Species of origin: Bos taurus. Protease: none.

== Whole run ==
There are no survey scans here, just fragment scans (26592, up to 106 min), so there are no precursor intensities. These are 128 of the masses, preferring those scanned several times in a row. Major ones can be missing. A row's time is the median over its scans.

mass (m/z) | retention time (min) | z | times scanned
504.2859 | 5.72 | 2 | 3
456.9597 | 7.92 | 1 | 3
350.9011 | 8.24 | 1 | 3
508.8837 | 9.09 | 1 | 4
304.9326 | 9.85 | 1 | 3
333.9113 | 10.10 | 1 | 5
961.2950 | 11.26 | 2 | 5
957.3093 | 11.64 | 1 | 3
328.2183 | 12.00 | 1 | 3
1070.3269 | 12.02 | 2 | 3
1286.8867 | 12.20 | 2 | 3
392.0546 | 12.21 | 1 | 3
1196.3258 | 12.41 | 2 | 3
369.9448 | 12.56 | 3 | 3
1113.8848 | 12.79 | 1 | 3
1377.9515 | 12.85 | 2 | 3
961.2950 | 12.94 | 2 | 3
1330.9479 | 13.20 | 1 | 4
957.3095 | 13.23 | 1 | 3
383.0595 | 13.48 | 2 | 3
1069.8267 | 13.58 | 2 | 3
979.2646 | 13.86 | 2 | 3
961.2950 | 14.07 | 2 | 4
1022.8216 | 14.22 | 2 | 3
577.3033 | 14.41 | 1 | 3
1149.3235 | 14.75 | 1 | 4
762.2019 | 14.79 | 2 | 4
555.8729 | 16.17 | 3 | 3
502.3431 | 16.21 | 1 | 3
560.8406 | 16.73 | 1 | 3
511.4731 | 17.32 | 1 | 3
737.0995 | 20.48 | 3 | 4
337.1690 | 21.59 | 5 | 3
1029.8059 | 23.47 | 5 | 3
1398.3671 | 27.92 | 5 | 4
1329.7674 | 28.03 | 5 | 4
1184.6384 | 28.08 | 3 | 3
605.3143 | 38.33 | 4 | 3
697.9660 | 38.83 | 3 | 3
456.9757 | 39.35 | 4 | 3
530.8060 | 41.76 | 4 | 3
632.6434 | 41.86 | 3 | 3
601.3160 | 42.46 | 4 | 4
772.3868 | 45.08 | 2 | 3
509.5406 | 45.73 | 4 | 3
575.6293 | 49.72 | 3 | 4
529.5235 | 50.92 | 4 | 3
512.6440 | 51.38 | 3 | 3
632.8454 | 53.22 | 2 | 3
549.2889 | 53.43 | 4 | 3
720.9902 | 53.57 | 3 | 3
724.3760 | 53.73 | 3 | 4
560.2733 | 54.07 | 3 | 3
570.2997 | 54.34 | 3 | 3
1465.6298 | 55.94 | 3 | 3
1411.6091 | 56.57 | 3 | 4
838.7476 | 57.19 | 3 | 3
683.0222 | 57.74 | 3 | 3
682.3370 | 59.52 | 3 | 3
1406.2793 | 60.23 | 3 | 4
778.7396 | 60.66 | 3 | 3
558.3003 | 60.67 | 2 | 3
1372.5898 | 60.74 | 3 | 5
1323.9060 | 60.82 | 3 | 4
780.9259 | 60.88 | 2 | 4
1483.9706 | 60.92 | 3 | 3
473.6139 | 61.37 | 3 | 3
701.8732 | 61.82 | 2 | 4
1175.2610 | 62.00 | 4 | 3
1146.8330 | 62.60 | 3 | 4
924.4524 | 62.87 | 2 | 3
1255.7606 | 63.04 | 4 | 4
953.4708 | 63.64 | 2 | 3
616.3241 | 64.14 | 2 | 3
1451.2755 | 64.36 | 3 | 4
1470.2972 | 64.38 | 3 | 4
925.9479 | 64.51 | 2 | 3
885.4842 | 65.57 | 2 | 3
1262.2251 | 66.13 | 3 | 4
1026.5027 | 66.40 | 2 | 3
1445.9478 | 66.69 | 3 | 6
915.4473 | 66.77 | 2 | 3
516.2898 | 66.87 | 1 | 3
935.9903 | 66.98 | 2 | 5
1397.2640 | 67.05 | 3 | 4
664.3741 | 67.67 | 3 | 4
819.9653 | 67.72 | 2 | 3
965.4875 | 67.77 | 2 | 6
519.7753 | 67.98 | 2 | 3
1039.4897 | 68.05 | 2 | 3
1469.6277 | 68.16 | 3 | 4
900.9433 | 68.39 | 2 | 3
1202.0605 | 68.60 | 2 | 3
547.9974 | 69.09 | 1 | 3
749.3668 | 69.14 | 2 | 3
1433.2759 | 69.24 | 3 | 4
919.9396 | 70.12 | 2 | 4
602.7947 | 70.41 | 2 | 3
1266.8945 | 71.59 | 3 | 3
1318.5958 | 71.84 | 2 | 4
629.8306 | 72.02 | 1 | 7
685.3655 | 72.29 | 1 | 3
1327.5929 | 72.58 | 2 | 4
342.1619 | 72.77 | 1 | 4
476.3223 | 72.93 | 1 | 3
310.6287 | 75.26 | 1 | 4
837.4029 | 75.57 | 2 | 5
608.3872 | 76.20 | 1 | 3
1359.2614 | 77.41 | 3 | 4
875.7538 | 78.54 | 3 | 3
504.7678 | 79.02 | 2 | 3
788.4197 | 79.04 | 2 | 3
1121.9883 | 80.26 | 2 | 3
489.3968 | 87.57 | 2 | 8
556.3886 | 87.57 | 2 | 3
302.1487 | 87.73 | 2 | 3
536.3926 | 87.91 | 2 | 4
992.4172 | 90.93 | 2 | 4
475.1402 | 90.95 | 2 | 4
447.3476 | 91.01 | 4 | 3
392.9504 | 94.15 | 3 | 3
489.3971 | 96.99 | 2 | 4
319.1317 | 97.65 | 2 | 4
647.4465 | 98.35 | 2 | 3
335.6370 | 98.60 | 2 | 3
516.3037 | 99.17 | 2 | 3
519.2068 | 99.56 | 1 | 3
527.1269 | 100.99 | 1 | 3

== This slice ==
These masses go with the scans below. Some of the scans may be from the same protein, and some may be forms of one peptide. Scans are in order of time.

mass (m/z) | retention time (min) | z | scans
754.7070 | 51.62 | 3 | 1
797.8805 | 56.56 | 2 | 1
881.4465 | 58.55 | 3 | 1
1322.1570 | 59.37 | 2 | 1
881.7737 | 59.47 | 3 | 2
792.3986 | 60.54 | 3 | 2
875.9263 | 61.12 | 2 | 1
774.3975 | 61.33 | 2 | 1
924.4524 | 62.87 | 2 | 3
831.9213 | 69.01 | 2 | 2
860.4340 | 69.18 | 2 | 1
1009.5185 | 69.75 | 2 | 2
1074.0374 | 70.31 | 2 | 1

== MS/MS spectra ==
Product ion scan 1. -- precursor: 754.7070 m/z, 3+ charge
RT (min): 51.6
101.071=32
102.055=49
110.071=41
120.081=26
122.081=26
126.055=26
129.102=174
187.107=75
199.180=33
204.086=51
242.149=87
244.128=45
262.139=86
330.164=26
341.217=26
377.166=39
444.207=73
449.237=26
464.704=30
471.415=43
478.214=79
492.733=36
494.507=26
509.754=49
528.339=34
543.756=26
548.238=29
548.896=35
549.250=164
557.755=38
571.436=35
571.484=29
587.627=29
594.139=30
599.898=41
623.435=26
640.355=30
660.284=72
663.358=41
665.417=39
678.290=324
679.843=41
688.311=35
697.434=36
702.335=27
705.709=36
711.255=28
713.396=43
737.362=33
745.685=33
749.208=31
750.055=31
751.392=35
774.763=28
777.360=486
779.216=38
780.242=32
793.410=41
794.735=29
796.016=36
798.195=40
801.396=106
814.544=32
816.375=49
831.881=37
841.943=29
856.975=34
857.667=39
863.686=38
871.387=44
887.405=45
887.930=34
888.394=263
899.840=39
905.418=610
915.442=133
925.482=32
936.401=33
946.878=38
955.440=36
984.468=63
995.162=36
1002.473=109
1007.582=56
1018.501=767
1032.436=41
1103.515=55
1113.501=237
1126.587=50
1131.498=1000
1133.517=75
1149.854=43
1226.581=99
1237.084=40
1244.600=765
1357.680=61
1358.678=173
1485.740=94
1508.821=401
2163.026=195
Top hit: VSEDKEINSEIIQVEATDKD
Confidence: 99%
Runners-up: none found
Source protein: FAT atypical cadherin 1 (FAT1, A0A3Q1M5W5)
Peak identities:
m/z 1018.501: y9
m/z 1244.600: b11
m/z 905.418: y8
m/z 777.360: y7
m/z 678.290: y6
m/z 888.394: y8-NH3
m/z 1113.501: b10-H2O
m/z 2163.026: y19
m/z 549.250: y5
m/z 915.442: b8
m/z 1002.473: b9
m/z 801.396: b7
m/z 1226.581: b11-H2O
m/z 1485.740: b13
m/z 242.149: int(IQ)
m/z 262.139: y2
m/z 478.214: y4
m/z 187.107: b2
m/z 444.207: y8-H2O^2
m/z 660.284: y6-H2O
m/z 984.468: b9-H2O
m/z 1357.680: b12
m/z 102.055: immonium E
m/z 509.754: y9^2
m/z 244.128: y2-H2O
m/z 887.405: y8-H2O
m/z 377.166: y3
m/z 492.733: b9-H2O^2
m/z 688.311: b6
m/z 101.071: immonium Q
m/z 341.217: int(IQV)
m/z 330.164: int(SEI)

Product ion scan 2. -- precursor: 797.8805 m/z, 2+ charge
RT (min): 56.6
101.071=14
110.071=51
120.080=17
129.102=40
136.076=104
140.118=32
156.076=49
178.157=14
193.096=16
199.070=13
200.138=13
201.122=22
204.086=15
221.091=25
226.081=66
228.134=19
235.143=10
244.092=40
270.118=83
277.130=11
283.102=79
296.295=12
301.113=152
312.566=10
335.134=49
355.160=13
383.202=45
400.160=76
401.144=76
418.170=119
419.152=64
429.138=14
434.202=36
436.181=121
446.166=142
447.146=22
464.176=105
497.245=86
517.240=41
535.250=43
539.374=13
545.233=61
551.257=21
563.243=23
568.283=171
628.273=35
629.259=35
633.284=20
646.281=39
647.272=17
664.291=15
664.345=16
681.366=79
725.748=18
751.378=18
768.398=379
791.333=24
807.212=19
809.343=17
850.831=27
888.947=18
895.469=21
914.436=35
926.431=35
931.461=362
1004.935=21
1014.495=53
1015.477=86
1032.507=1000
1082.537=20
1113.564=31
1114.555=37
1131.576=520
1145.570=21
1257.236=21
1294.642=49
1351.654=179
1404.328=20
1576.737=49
Top hit: ENGYVTYSIANLNH
Confidence: 99%
Runners-up: none found
Source protein: FAT atypical cadherin 1 (FAT1, A0A3Q1M5W5)
Peak identities:
m/z 1032.507: y9
m/z 1131.576: y10
m/z 768.398: y7
m/z 931.461: y8
m/z 1351.654: y12
m/z 568.283: y5
m/z 301.113: b3
m/z 446.166: b4-H2O
m/z 436.181: a4
m/z 464.176: b4
m/z 136.076: immonium Y
m/z 497.245: y4
m/z 1015.477: y9-NH3
m/z 270.118: y2
m/z 283.102: b3-H2O
m/z 681.366: y6
m/z 226.081: b2-H2O
m/z 545.233: b5-H2O
m/z 1014.495: y9-H2O
m/z 110.071: immonium H
m/z 156.076: y1
m/z 1294.642: y11
m/z 335.134: int(NGY)
m/z 383.202: y3
m/z 535.250: a5
m/z 244.092: b2
m/z 646.281: b6-H2O
m/z 1114.555: y10-NH3
m/z 434.202: int(NGYV)
m/z 914.436: y8-NH3
m/z 1113.564: y10-H2O
m/z 221.091: int(GY)
m/z 563.243: b5
m/z 447.146: b4-NH3
m/z 201.122: int(VT)
m/z 551.257: y5-NH3
m/z 228.134: int(NL)
m/z 751.378: y7-NH3
m/z 809.343: b7-H2O
m/z 193.096: int(GY-CO)
m/z 664.345: y6-NH3
m/z 664.291: b6
m/z 200.138: int(NL-CO)

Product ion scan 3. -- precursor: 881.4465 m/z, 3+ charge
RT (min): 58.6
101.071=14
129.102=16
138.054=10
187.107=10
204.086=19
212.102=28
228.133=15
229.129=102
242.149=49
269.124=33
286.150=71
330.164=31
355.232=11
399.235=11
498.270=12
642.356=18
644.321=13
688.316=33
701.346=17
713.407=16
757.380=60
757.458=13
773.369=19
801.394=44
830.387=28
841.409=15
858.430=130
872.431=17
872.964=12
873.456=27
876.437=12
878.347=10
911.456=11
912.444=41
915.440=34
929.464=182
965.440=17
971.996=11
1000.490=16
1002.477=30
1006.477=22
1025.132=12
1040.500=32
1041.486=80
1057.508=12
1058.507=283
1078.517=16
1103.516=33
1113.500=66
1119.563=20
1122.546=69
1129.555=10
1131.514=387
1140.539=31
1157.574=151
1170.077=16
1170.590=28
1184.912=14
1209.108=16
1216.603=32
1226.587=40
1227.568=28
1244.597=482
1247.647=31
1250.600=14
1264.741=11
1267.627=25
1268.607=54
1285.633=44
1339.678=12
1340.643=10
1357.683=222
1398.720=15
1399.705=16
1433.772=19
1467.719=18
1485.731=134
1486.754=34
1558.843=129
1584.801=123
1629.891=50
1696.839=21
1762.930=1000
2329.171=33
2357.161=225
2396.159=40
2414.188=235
Against scan 1, this peptide measures about 380.22 Da heavier. Shared peaks include scan 1's b2, b6, b7, b8, b9, b11, b12 and b13. Moved by the same mass: scan 1's y2 to 642.356 (y6 here), y3 to 757.380 (y7 here), y4 to 858.430 (y8 here), y5 to 929.464 (y9 here), y6 to 1058.507 (y10 here).
Top hit: VSEDKEINSEIIQVEATDKDLGPN-[-0.9840]
Confidence: 99%
Runners-up: none found
Source protein: FAT atypical cadherin 1 (FAT1, A0A3Q1M5W5)
Peak identities:
m/z 1244.597: b11
m/z 1131.514: b10
m/z 1058.507: y10
m/z 2414.188: b22
m/z 2357.161: b21
m/z 1357.683: b12
m/z 929.464: y9
m/z 1157.574: y11
m/z 1485.731: b13
m/z 858.430: y8
m/z 1584.801: b14
m/z 229.129: y2
m/z 1041.486: y10-NH3
m/z 286.150: y3
m/z 1122.546: b20^2
m/z 1113.500: b10-H2O
m/z 757.380: y7
m/z 1268.607: y12-NH3
m/z 242.149: int(IQ)
m/z 801.394: b7
m/z 1285.633: y12
m/z 912.444: y9-NH3
m/z 2396.159: b22-H2O
m/z 1226.587: b11-H2O
m/z 915.440: b8
m/z 2329.171: a21
m/z 1103.516: a10
m/z 688.316: b6
m/z 269.124: y3-NH3
m/z 1040.500: y10-H2O
m/z 1216.603: a11
m/z 1140.539: y11-NH3
m/z 1002.477: b9
m/z 1227.568: b11-NH3
m/z 212.102: y2-NH3
m/z 1267.627: y12-H2O
m/z 1467.719: b13-H2O
m/z 642.356: y6
m/z 1170.077: b21-H2O^2
m/z 841.409: y8-NH3
m/z 1398.720: y13
m/z 228.133: int(IN)
m/z 101.071: immonium Q
m/z 1339.678: b12-H2O
m/z 911.456: y9-H2O
m/z 399.235: y4
m/z 355.232: int(IIQ)
m/z 187.107: b2
m/z 1340.643: b12-NH3
Apparently also in the isolation window: GFPTIKIFQKGESPVD, 2+, precursor 881.98. Ions: y3 330.164, b7 757.458, y9 1006.477, y10 1119.563, b13 1433.772, y14 1558.843, b15 1629.891

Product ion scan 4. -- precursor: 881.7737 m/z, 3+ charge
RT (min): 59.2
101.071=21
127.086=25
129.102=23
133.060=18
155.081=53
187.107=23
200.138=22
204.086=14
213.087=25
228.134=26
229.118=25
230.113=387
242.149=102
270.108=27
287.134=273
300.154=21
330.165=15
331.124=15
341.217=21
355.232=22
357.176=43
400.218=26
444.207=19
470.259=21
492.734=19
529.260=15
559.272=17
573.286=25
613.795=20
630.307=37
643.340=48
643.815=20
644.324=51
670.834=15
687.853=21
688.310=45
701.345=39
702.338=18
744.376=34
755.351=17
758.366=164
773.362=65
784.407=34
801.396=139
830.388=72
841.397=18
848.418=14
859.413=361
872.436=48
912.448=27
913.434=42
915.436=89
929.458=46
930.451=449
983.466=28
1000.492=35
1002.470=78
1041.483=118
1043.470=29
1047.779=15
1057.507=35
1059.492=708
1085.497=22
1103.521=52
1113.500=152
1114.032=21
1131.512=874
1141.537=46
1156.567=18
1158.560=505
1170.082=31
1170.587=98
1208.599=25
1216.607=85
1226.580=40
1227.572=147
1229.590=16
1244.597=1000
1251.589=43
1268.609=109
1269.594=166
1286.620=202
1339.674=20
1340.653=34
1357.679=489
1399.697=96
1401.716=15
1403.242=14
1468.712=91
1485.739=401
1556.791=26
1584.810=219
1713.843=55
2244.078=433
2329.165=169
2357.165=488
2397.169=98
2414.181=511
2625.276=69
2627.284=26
Against scan 3, the neutral mass is about 0.98 Da heavier. Recurring here: scan 3's b9, b10, b11, b12, b13, b14, b21 and b22. Shifted by that mass: that scan's y2 to 230.113, y3 to 287.134, y4 to 400.218, y6 to 643.340, y7 to 758.366.
Top hit: VSEDKEINSEIIQVEATDKDLGPN
Confidence: 99%
Runners-up: none found
Source protein: FAT atypical cadherin 1 (FAT1, A0A3Q1M5W5)
Peak identities:
m/z 1244.597: b11
m/z 1131.512: b10
m/z 1059.492: y10
m/z 2414.181: b22
m/z 1158.560: y11
m/z 1357.679: b12
m/z 2357.165: b21
m/z 930.451: y9
m/z 2244.078: b20
m/z 1485.739: b13
m/z 230.113: y2
m/z 859.413: y8
m/z 287.134: y3
m/z 1584.810: b14
m/z 1286.620: y12
m/z 2329.165: a21
m/z 1269.594: y12-NH3
m/z 758.366: y7
m/z 1113.500: b10-H2O
m/z 1227.572: b11-NH3
m/z 801.396: b7
m/z 1041.483: y10-H2O
m/z 1268.609: y12-H2O
m/z 242.149: int(IQ)
m/z 2397.169: b22-NH3
m/z 1399.697: y13
m/z 1468.712: b13-NH3
m/z 915.436: b8
m/z 1216.607: a11
m/z 1002.470: b9
m/z 1713.843: b15
m/z 155.081: int(GP)
m/z 1103.521: a10
m/z 643.340: y6
m/z 1141.537: y11-NH3
m/z 688.310: b6
m/z 357.176: int(EIN)
m/z 1226.580: b11-H2O
m/z 1340.653: b12-NH3
m/z 1170.082: b21-H2O^2
m/z 912.448: y9-H2O
m/z 270.108: y3-NH3
m/z 400.218: y4
m/z 228.134: int(IN)
m/z 229.118: int(VE)
m/z 213.087: y2-NH3
m/z 127.086: int(GP-CO)
m/z 187.107: b2
m/z 355.232: int(IIQ)
m/z 200.138: int(IN-CO)
m/z 1114.032: b20-NH3^2
m/z 101.071: immonium Q
m/z 470.259: int(IQVE)
m/z 341.217: int(IQV)
m/z 300.154: int(VEA)
m/z 613.795: b11-H2O^2
m/z 1339.674: b12-H2O
m/z 643.815: y12^2
m/z 444.207: int(EINS)
m/z 492.734: b9-H2O^2
m/z 133.060: y1
m/z 841.397: y8-H2O
m/z 559.272: b5
m/z 670.834: b12-NH3^2
m/z 331.124: int(NSE)
m/z 330.165: int(SEI)
m/z 848.418: b15-H2O^2

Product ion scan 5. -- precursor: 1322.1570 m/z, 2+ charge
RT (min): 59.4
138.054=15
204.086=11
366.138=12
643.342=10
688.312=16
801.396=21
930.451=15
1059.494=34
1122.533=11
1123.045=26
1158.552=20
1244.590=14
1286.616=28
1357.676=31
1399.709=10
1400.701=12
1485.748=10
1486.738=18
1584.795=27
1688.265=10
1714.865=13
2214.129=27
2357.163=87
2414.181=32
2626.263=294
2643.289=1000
The same neutral mass as scan 4, at another charge and at about the same time. Shared peaks include that scan's b21, b22, y6, y9, y10, y11, y12 and y13.
Top hit: VSEDKEINSEIIQVEATDKDLGPN
Confidence: 90%
Runners-up: none found
Source protein: FAT atypical cadherin 1 (FAT1, A0A3Q1M5W5)
Peak identities:
m/z 2643.289: precursor
m/z 2357.163: b21
m/z 1059.494: y10
m/z 2414.181: b22
m/z 1357.676: b12
m/z 1286.616: y12
m/z 1584.795: b14
m/z 1123.045: b20^2+i
m/z 801.396: b7
m/z 1158.552: y11
m/z 688.312: b6
m/z 930.451: y9
m/z 1244.590: b11
m/z 1400.701: y13+i
m/z 1122.533: b20^2
m/z 1399.709: y13
m/z 643.342: y6
m/z 1485.748: b13

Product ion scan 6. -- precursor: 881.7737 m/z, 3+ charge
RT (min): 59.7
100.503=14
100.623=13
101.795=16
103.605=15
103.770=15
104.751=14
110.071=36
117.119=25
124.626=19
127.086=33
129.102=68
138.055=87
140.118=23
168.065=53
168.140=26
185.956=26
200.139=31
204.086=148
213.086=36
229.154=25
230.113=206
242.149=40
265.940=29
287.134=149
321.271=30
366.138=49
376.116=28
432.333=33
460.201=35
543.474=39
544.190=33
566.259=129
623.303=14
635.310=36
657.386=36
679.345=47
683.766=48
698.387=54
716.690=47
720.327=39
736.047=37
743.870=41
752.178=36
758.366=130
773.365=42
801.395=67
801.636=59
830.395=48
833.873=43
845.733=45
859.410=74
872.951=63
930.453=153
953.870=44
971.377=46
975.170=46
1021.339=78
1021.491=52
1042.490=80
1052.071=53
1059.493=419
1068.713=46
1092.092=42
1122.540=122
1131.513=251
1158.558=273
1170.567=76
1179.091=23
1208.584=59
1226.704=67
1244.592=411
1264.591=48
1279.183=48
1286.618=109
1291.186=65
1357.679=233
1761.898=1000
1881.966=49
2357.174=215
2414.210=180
Same precursor as scan 4 and at about the same time. Recurring here: that scan's y2, y3, y7, y8, y9, y10, y11 and y12.
Top hit: VSEDKEINSEIIQVEATDKDLGPN
Confidence: 99%
Runners-up: none found
Source protein: FAT atypical cadherin 1 (FAT1, A0A3Q1M5W5)
Peak identities:
m/z 1059.493: y10
m/z 1244.592: b11
m/z 1158.558: y11
m/z 1131.513: b10
m/z 1357.679: b12
m/z 2357.174: b21
m/z 230.113: y2
m/z 2414.210: b22
m/z 930.453: y9
m/z 287.134: y3
m/z 758.366: y7
m/z 566.259: b10^2
m/z 1122.540: b20^2
m/z 1286.618: y12
m/z 1170.567: b21-NH3^2
m/z 859.410: y8
m/z 801.395: b7
m/z 679.345: b12^2
m/z 242.149: int(IQ)
m/z 213.086: y2-NH3
m/z 460.201: int(SEDK)
m/z 1179.091: b21^2

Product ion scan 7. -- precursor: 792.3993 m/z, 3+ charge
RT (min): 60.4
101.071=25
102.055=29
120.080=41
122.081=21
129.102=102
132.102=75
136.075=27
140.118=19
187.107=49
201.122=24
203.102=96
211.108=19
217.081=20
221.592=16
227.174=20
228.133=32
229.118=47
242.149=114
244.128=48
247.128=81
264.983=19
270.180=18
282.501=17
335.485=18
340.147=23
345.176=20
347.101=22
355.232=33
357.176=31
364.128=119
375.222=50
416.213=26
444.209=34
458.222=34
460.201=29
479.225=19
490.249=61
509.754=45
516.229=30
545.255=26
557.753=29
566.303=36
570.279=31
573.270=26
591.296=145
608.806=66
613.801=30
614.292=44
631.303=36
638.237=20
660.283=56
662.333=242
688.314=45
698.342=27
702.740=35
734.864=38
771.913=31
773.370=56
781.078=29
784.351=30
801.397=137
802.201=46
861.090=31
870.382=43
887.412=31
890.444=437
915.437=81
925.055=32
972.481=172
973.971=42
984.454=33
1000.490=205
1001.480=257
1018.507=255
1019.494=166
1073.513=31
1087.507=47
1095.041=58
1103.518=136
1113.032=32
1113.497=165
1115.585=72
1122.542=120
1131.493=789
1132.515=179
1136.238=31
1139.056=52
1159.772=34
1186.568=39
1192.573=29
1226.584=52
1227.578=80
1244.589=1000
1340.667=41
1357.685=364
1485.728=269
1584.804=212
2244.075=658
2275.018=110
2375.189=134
Compared with scan 1, the neutral mass is about 113.08 Da heavier. Shared peaks include scan 1's b2, b6, b7, b8, b11, b12 and b13. Shifted by that mass: scan 1's y2 to 375.222 (y3 here), y3 to 490.249 (y4 here), y4 to 591.296 (y5 here), y5 to 662.333 (y6 here), y7 to 890.444 (y8 here).
Top hit: VSEDKEINSEIIQVEATDKDL
Confidence: 99%
Runners-up: none found
Source protein: FAT atypical cadherin 1 (FAT1, A0A3Q1M5W5)
Peak identities:
m/z 1244.589: b11
m/z 2244.075: b20
m/z 890.444: y8
m/z 1357.685: b12
m/z 1485.728: b13
m/z 1001.480: y9-NH3
m/z 1018.507: y9
m/z 662.333: y6
m/z 1584.804: b14
m/z 1000.490: y9-H2O
m/z 1113.497: b10-H2O
m/z 591.296: y5
m/z 801.397: b7
m/z 1122.542: b20^2
m/z 242.149: int(IQ)
m/z 247.128: y2
m/z 915.437: b8
m/z 1227.578: b11-NH3
m/z 132.102: y1
m/z 490.249: y4
m/z 1095.041: y19^2
m/z 773.370: y7-H2O
m/z 1226.584: b11-H2O
m/z 375.222: y3
m/z 187.107: b2
m/z 244.128: int(DK)
m/z 229.118: y2-H2O
m/z 509.754: y9^2
m/z 688.314: b6
m/z 614.292: b11-NH3^2
m/z 1340.667: b12-NH3
m/z 734.864: b13-NH3^2
m/z 566.303: y10^2
m/z 458.222: b8^2
m/z 444.209: int(EINS)
m/z 984.454: b9-H2O
m/z 355.232: int(IIQ)
m/z 228.133: int(IN)
m/z 357.176: int(EIN)
m/z 613.801: b11-H2O^2
m/z 102.055: immonium E
m/z 460.201: int(SEDK)
m/z 557.753: b10-NH3^2
m/z 416.213: int(ATDK)
m/z 101.071: immonium Q
m/z 227.174: int(II)
m/z 217.081: int(SE)
m/z 345.176: int(TDK)

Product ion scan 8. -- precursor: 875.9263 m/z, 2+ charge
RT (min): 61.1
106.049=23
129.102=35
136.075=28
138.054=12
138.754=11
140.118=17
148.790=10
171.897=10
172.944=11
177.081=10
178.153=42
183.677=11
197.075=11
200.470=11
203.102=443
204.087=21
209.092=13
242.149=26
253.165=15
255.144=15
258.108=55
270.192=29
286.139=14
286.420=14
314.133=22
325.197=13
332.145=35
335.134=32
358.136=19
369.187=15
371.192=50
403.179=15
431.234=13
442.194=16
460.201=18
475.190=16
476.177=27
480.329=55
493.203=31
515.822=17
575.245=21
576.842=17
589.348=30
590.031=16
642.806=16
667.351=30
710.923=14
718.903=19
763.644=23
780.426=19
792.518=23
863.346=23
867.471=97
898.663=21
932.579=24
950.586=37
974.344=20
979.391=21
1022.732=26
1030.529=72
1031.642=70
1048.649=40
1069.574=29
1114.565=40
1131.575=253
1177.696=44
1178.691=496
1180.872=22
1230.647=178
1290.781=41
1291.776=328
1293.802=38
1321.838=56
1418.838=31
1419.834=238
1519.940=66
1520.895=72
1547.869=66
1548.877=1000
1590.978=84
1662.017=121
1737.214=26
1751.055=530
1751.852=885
Top hit: GENGYVTYSIANLNHV
Confidence: 90%
Runners-up: none found
Source protein: FAT atypical cadherin 1 (FAT1, A0A3Q1M5W5)
Peak identities:
m/z 1131.575: y10
m/z 1230.647: y11
m/z 867.471: y8
m/z 1030.529: y9
m/z 667.351: y6
m/z 136.075: immonium Y
m/z 358.136: b4
m/z 780.426: y7
m/z 255.144: y2
m/z 369.187: y3
Apparently also in the isolation window: LRPIPITASVEIQEPS, 2+, precursor 875.49. Ions: y1 106.049, y2 203.102, b2 270.192, y3 332.145, y4 460.201, b4 480.329, b10 1048.649, b11 1177.696, b12 1290.781, b13 1418.838, b14 1547.869

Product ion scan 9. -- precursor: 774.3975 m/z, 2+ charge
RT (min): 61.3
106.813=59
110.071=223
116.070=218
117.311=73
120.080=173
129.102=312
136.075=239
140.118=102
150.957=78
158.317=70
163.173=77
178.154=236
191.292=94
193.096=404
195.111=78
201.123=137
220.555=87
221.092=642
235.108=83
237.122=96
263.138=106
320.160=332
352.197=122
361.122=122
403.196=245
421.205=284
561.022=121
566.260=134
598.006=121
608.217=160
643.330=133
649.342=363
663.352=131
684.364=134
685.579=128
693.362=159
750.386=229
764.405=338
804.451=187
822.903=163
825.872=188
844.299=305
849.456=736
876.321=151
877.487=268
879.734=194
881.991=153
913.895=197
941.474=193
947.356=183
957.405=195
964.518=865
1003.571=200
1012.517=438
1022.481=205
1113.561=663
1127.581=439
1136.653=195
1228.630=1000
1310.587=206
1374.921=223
Top hit: GYVTYSIANLNHVP
Confidence: 99%
Runners-up: none found
Source protein: FAT atypical cadherin 1 (FAT1, A0A3Q1M5W5)
Peak identities:
m/z 1228.630: y11
m/z 964.518: y9
m/z 221.092: b2
m/z 1127.581: y10
m/z 193.096: a2
m/z 764.405: y7
m/z 320.160: b3
m/z 421.205: b4
m/z 877.487: y8
m/z 403.196: b4-H2O
m/z 136.075: immonium Y
m/z 110.071: immonium H
m/z 116.070: y1
m/z 693.362: y6
m/z 201.123: int(VT)
m/z 566.260: b5-H2O
m/z 352.197: y3
m/z 263.138: int(YV)

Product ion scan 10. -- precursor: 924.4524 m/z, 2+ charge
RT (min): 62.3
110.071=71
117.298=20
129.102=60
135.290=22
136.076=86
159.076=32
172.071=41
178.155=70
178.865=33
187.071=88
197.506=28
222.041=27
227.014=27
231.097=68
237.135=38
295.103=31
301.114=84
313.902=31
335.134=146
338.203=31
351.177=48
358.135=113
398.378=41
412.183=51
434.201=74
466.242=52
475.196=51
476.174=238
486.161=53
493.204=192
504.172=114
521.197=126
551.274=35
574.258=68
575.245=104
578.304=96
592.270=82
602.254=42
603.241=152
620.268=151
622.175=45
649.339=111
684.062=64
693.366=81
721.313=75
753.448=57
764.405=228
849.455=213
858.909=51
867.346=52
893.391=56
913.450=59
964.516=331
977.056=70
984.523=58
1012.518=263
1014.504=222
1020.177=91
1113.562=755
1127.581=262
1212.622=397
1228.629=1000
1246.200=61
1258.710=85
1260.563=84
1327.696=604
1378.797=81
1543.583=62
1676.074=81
Against scan 8, this peptide measures about 97.05 Da heavier. The peaks in common include scan 8's b4. Shifted by that mass: scan 8's y3 to 466.242 (y4 here), y6 to 764.405 (y7 here), y8 to 964.516 (y9 here), y9 to 1127.581 (y10 here), y10 to 1228.629 (y11 here).
Top hit: GENGYVTYSIANLNHVP
Confidence: 99%
Runners-up: none found
Source protein: FAT atypical cadherin 1 (FAT1, A0A3Q1M5W5)
Peak identities:
m/z 1228.629: y11
m/z 1327.696: y12
m/z 964.516: y9
m/z 1127.581: y10
m/z 764.405: y7
m/z 493.204: a5
m/z 603.241: b6-NH3
m/z 620.268: b6
m/z 335.134: int(NGY)
m/z 521.197: b5
m/z 504.172: b5-NH3
m/z 358.135: b4
m/z 187.071: b2
m/z 136.076: immonium Y
m/z 301.114: b3
m/z 592.270: a6
m/z 693.366: y6
m/z 721.313: b7
m/z 434.201: int(NGYV)
m/z 110.071: immonium H
m/z 867.346: b8-NH3
m/z 466.242: y4
m/z 351.177: int(NHV)
m/z 602.254: b6-H2O
m/z 172.071: int(NG)
m/z 237.135: int(HV)
m/z 159.076: a2

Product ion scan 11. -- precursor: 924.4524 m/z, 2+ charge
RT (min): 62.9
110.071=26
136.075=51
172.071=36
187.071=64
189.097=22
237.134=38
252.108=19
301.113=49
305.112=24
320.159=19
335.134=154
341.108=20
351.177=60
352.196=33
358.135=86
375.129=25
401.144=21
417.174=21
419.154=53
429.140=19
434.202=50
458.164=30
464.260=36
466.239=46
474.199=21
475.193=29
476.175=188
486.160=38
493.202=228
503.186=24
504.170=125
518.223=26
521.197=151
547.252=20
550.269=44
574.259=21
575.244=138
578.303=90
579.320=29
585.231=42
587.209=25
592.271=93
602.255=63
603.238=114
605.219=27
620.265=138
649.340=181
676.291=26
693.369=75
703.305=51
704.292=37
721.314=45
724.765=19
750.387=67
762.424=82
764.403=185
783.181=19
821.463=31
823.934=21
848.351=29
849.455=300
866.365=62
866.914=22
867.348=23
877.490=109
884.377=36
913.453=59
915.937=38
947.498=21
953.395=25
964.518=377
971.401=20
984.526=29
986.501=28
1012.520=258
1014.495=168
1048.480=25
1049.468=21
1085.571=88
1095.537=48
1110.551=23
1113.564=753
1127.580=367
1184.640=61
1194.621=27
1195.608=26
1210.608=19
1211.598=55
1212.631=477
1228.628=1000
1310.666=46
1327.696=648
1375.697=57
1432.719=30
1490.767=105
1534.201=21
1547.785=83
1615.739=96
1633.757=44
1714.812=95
Same precursor as scan 10. Shared peaks include scan 10's b7, y4, y6, y7, y9, y10, y11 and y12.
Top hit: GENGYVTYSIANLNHVP
Confidence: 99%
Runners-up: none found
Source protein: FAT atypical cadherin 1 (FAT1, A0A3Q1M5W5)
Peak identities:
m/z 1228.628: y11
m/z 1327.696: y12
m/z 964.518: y9
m/z 1127.580: y10
m/z 493.202: a5
m/z 764.403: y7
m/z 335.134: int(NGY)
m/z 521.197: b5
m/z 620.265: b6
m/z 504.170: b5-NH3
m/z 603.238: b6-NH3
m/z 877.490: y8
m/z 1490.767: y13
m/z 1615.739: b15-H2O
m/z 1714.812: b16-H2O
m/z 592.271: a6
m/z 358.135: b4
m/z 1547.785: y14
m/z 693.369: y6
m/z 187.071: b2
m/z 602.255: b6-H2O
m/z 866.365: b8-H2O
m/z 351.177: int(NHV)
m/z 1211.598: y11-NH3
m/z 703.305: b7-H2O
m/z 136.075: immonium Y
m/z 434.202: int(NGYV)
m/z 301.113: b3
m/z 1310.666: y12-NH3
m/z 466.239: y4
m/z 721.314: b7
m/z 1633.757: b15
m/z 915.937: precursor-NH3^2
m/z 237.134: int(HV)
m/z 704.292: b7-NH3
m/z 172.071: int(NG)
m/z 884.377: b8
m/z 464.260: int(LNHV)
m/z 352.196: y3
m/z 579.320: y5
m/z 110.071: immonium H
m/z 953.395: b9-H2O
m/z 503.186: b5-H2O
m/z 1110.551: y10-NH3
m/z 867.348: b8-NH3
m/z 866.914: b16^2
m/z 947.498: y9-NH3
m/z 341.108: b4-NH3
m/z 971.401: b9
m/z 320.159: int(GYV)
m/z 252.108: int(NH)
m/z 1210.608: y11-H2O

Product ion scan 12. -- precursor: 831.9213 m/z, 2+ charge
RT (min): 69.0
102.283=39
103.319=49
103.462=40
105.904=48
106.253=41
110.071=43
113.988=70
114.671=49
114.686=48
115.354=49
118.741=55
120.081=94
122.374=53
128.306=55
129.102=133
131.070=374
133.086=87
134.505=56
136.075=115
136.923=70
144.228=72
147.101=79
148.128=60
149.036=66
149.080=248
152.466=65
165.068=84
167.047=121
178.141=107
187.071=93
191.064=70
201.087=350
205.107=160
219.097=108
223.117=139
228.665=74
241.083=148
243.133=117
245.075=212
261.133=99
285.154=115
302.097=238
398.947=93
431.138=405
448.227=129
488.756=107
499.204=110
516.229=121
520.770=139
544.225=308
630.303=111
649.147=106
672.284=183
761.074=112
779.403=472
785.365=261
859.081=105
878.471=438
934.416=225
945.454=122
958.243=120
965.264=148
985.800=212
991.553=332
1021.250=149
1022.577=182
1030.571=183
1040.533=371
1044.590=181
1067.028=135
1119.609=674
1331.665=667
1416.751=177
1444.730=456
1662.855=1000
Top hit: DADELQLVRYQIEA
Confidence: 99%
Runners-up: none found
Source protein: FAT atypical cadherin 1 (FAT1, A0A3Q1M5W5)
Peak identities:
m/z 1119.609: y9
m/z 1331.665: b11
m/z 779.403: y6
m/z 1444.730: b12
m/z 878.471: y7
m/z 431.138: b4
m/z 1040.533: b9
m/z 201.087: y2-H2O
m/z 991.553: y8
m/z 544.225: b5
m/z 785.365: b7
m/z 302.097: b3
m/z 245.075: int(DE)
m/z 672.284: b6
m/z 1416.751: a12
m/z 520.770: b9^2
m/z 448.227: int(RYQ)
m/z 516.229: a5
m/z 243.133: int(EL)
m/z 136.075: immonium Y
m/z 219.097: y2
m/z 187.071: b2

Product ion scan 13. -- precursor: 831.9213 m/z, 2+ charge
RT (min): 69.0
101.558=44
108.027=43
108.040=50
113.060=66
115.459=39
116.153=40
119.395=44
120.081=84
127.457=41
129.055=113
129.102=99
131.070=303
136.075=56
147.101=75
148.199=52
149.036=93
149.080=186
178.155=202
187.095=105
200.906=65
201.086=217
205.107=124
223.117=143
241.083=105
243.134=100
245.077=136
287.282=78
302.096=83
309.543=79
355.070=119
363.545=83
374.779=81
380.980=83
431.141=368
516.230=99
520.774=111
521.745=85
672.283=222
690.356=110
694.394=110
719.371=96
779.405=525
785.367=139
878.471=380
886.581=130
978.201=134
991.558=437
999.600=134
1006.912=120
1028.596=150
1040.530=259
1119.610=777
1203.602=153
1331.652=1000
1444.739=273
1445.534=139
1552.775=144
Same precursor as scan 12 and at about the same time. Shared peaks include that scan's b9, b9^2, b11, b12, y6, y7, y8 and y9.
Top hit: DADELQLVRYQIEA
Confidence: 99%
Runners-up: none found
Source protein: FAT atypical cadherin 1 (FAT1, A0A3Q1M5W5)
Peak identities:
m/z 1331.652: b11
m/z 1119.610: y9
m/z 779.405: y6
m/z 991.558: y8
m/z 878.471: y7
m/z 431.141: b4
m/z 1444.739: b12
m/z 1040.530: b9
m/z 672.283: b6
m/z 201.086: y2-H2O
m/z 1203.602: b10
m/z 785.367: b7
m/z 245.077: int(DE)
m/z 520.774: b9^2
m/z 243.134: int(EL)
m/z 302.096: b3
m/z 136.075: immonium Y

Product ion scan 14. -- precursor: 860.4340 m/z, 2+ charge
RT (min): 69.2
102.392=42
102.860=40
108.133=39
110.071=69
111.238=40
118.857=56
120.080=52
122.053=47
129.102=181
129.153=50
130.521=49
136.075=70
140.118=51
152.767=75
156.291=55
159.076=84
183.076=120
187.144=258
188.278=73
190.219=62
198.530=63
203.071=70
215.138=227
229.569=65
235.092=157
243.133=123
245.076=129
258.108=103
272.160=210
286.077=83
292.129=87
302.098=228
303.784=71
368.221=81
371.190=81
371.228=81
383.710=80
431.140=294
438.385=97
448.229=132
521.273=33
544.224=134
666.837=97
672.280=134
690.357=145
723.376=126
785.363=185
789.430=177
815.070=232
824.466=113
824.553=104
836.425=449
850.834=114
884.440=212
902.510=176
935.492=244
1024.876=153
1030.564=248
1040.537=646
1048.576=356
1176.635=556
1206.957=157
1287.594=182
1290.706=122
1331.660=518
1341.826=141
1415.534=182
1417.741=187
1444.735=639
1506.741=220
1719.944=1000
Against scan 12, the neutral mass is about 57.03 Da heavier. Recurring here: that scan's b3, b4, b5, b6, b7, b9, b11 and b12. Shifted by that mass: scan 12's y6 to 836.425 (y7 here), y7 to 935.492 (y8 here), y8 to 1048.576 (y9 here), y9 to 1176.635 (y10 here).
Top hit: DADELQLVRYQIEAG
Confidence: 99%
Runners-up: none found
Source protein: FAT atypical cadherin 1 (FAT1, A0A3Q1M5W5)
Peak identities:
m/z 1040.537: b9
m/z 1444.735: b12
m/z 1176.635: y10
m/z 1331.660: b11
m/z 836.425: y7
m/z 1048.576: y9
m/z 431.140: b4
m/z 1030.564: y9-H2O
m/z 935.492: y8
m/z 302.098: b3
m/z 215.138: int(EL-CO)
m/z 884.440: b8
m/z 785.363: b7
m/z 544.224: b5
m/z 672.280: b6
m/z 448.229: int(RYQ)
m/z 245.076: int(DE)
m/z 243.133: int(EL)
m/z 258.108: y3-H2O
m/z 292.129: int(YQ)
m/z 159.076: a2
m/z 371.190: y4-H2O
m/z 136.075: immonium Y

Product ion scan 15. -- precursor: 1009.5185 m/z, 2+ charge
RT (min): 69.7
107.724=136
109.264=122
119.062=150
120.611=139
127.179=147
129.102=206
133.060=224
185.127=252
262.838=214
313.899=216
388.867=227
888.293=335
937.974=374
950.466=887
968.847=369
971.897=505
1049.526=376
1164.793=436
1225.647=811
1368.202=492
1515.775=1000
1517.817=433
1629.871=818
Top hit: AIDADELQLVRYQIEAGN
Confidence: 90%
Runners-up: none found
Source protein: FAT atypical cadherin 1 (FAT1, A0A3Q1M5W5)
Peak identities:
m/z 1515.775: b13
m/z 950.466: y8
m/z 1049.526: y9
m/z 185.127: b2
m/z 133.060: y1

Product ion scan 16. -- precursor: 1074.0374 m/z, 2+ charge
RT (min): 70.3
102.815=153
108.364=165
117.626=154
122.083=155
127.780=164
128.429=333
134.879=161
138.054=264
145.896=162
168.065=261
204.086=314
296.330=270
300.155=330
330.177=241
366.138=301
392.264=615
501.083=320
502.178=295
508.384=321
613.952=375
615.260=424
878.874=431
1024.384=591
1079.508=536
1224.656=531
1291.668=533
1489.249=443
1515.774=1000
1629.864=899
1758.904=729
Top hit: AIDADELQLVRYQIEAGNE
Confidence: 90%
Runners-up: none found
Source protein: FAT atypical cadherin 1 (FAT1, A0A3Q1M5W5)
Peak identities:
m/z 1515.774: b13
m/z 1079.508: y9
m/z 1291.668: y11
m/z 1224.656: b11
m/z 615.260: b6
m/z 300.155: b3
m/z 502.178: y5-NH3

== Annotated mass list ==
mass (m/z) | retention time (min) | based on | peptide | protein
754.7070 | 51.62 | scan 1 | VSEDKEINSEIIQVEATDKD | FAT1
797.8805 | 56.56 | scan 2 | ENGYVTYSIANLNH | FAT1
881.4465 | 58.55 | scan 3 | VSEDKEINSEIIQVEATDKDLGPN-[-0.9840] | FAT1
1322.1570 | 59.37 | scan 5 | VSEDKEINSEIIQVEATDKDLGPN | FAT1
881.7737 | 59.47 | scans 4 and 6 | VSEDKEINSEIIQVEATDKDLGPN | FAT1
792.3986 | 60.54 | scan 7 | VSEDKEINSEIIQVEATDKDL | FAT1
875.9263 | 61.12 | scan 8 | GENGYVTYSIANLNHV | FAT1
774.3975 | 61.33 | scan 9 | GYVTYSIANLNHVP | FAT1
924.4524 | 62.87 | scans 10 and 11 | GENGYVTYSIANLNHVP | FAT1
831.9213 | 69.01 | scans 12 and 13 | DADELQLVRYQIEA | FAT1
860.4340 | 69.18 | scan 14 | DADELQLVRYQIEAG | FAT1
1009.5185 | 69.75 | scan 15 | AIDADELQLVRYQIEAGN | FAT1
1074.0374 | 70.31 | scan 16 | AIDADELQLVRYQIEAGNE | FAT1

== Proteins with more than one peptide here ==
- Scans 1, 2, 3, 4, 5, 6, 7, 8, 9, 10, 11, 12, 13, 14, 15 and 16: 11 peptides of FAT atypical cadherin 1 (FAT1, A0A3Q1M5W5). These scans cover residues 493-509, 593-611 and 831-854 of its 4600 residues.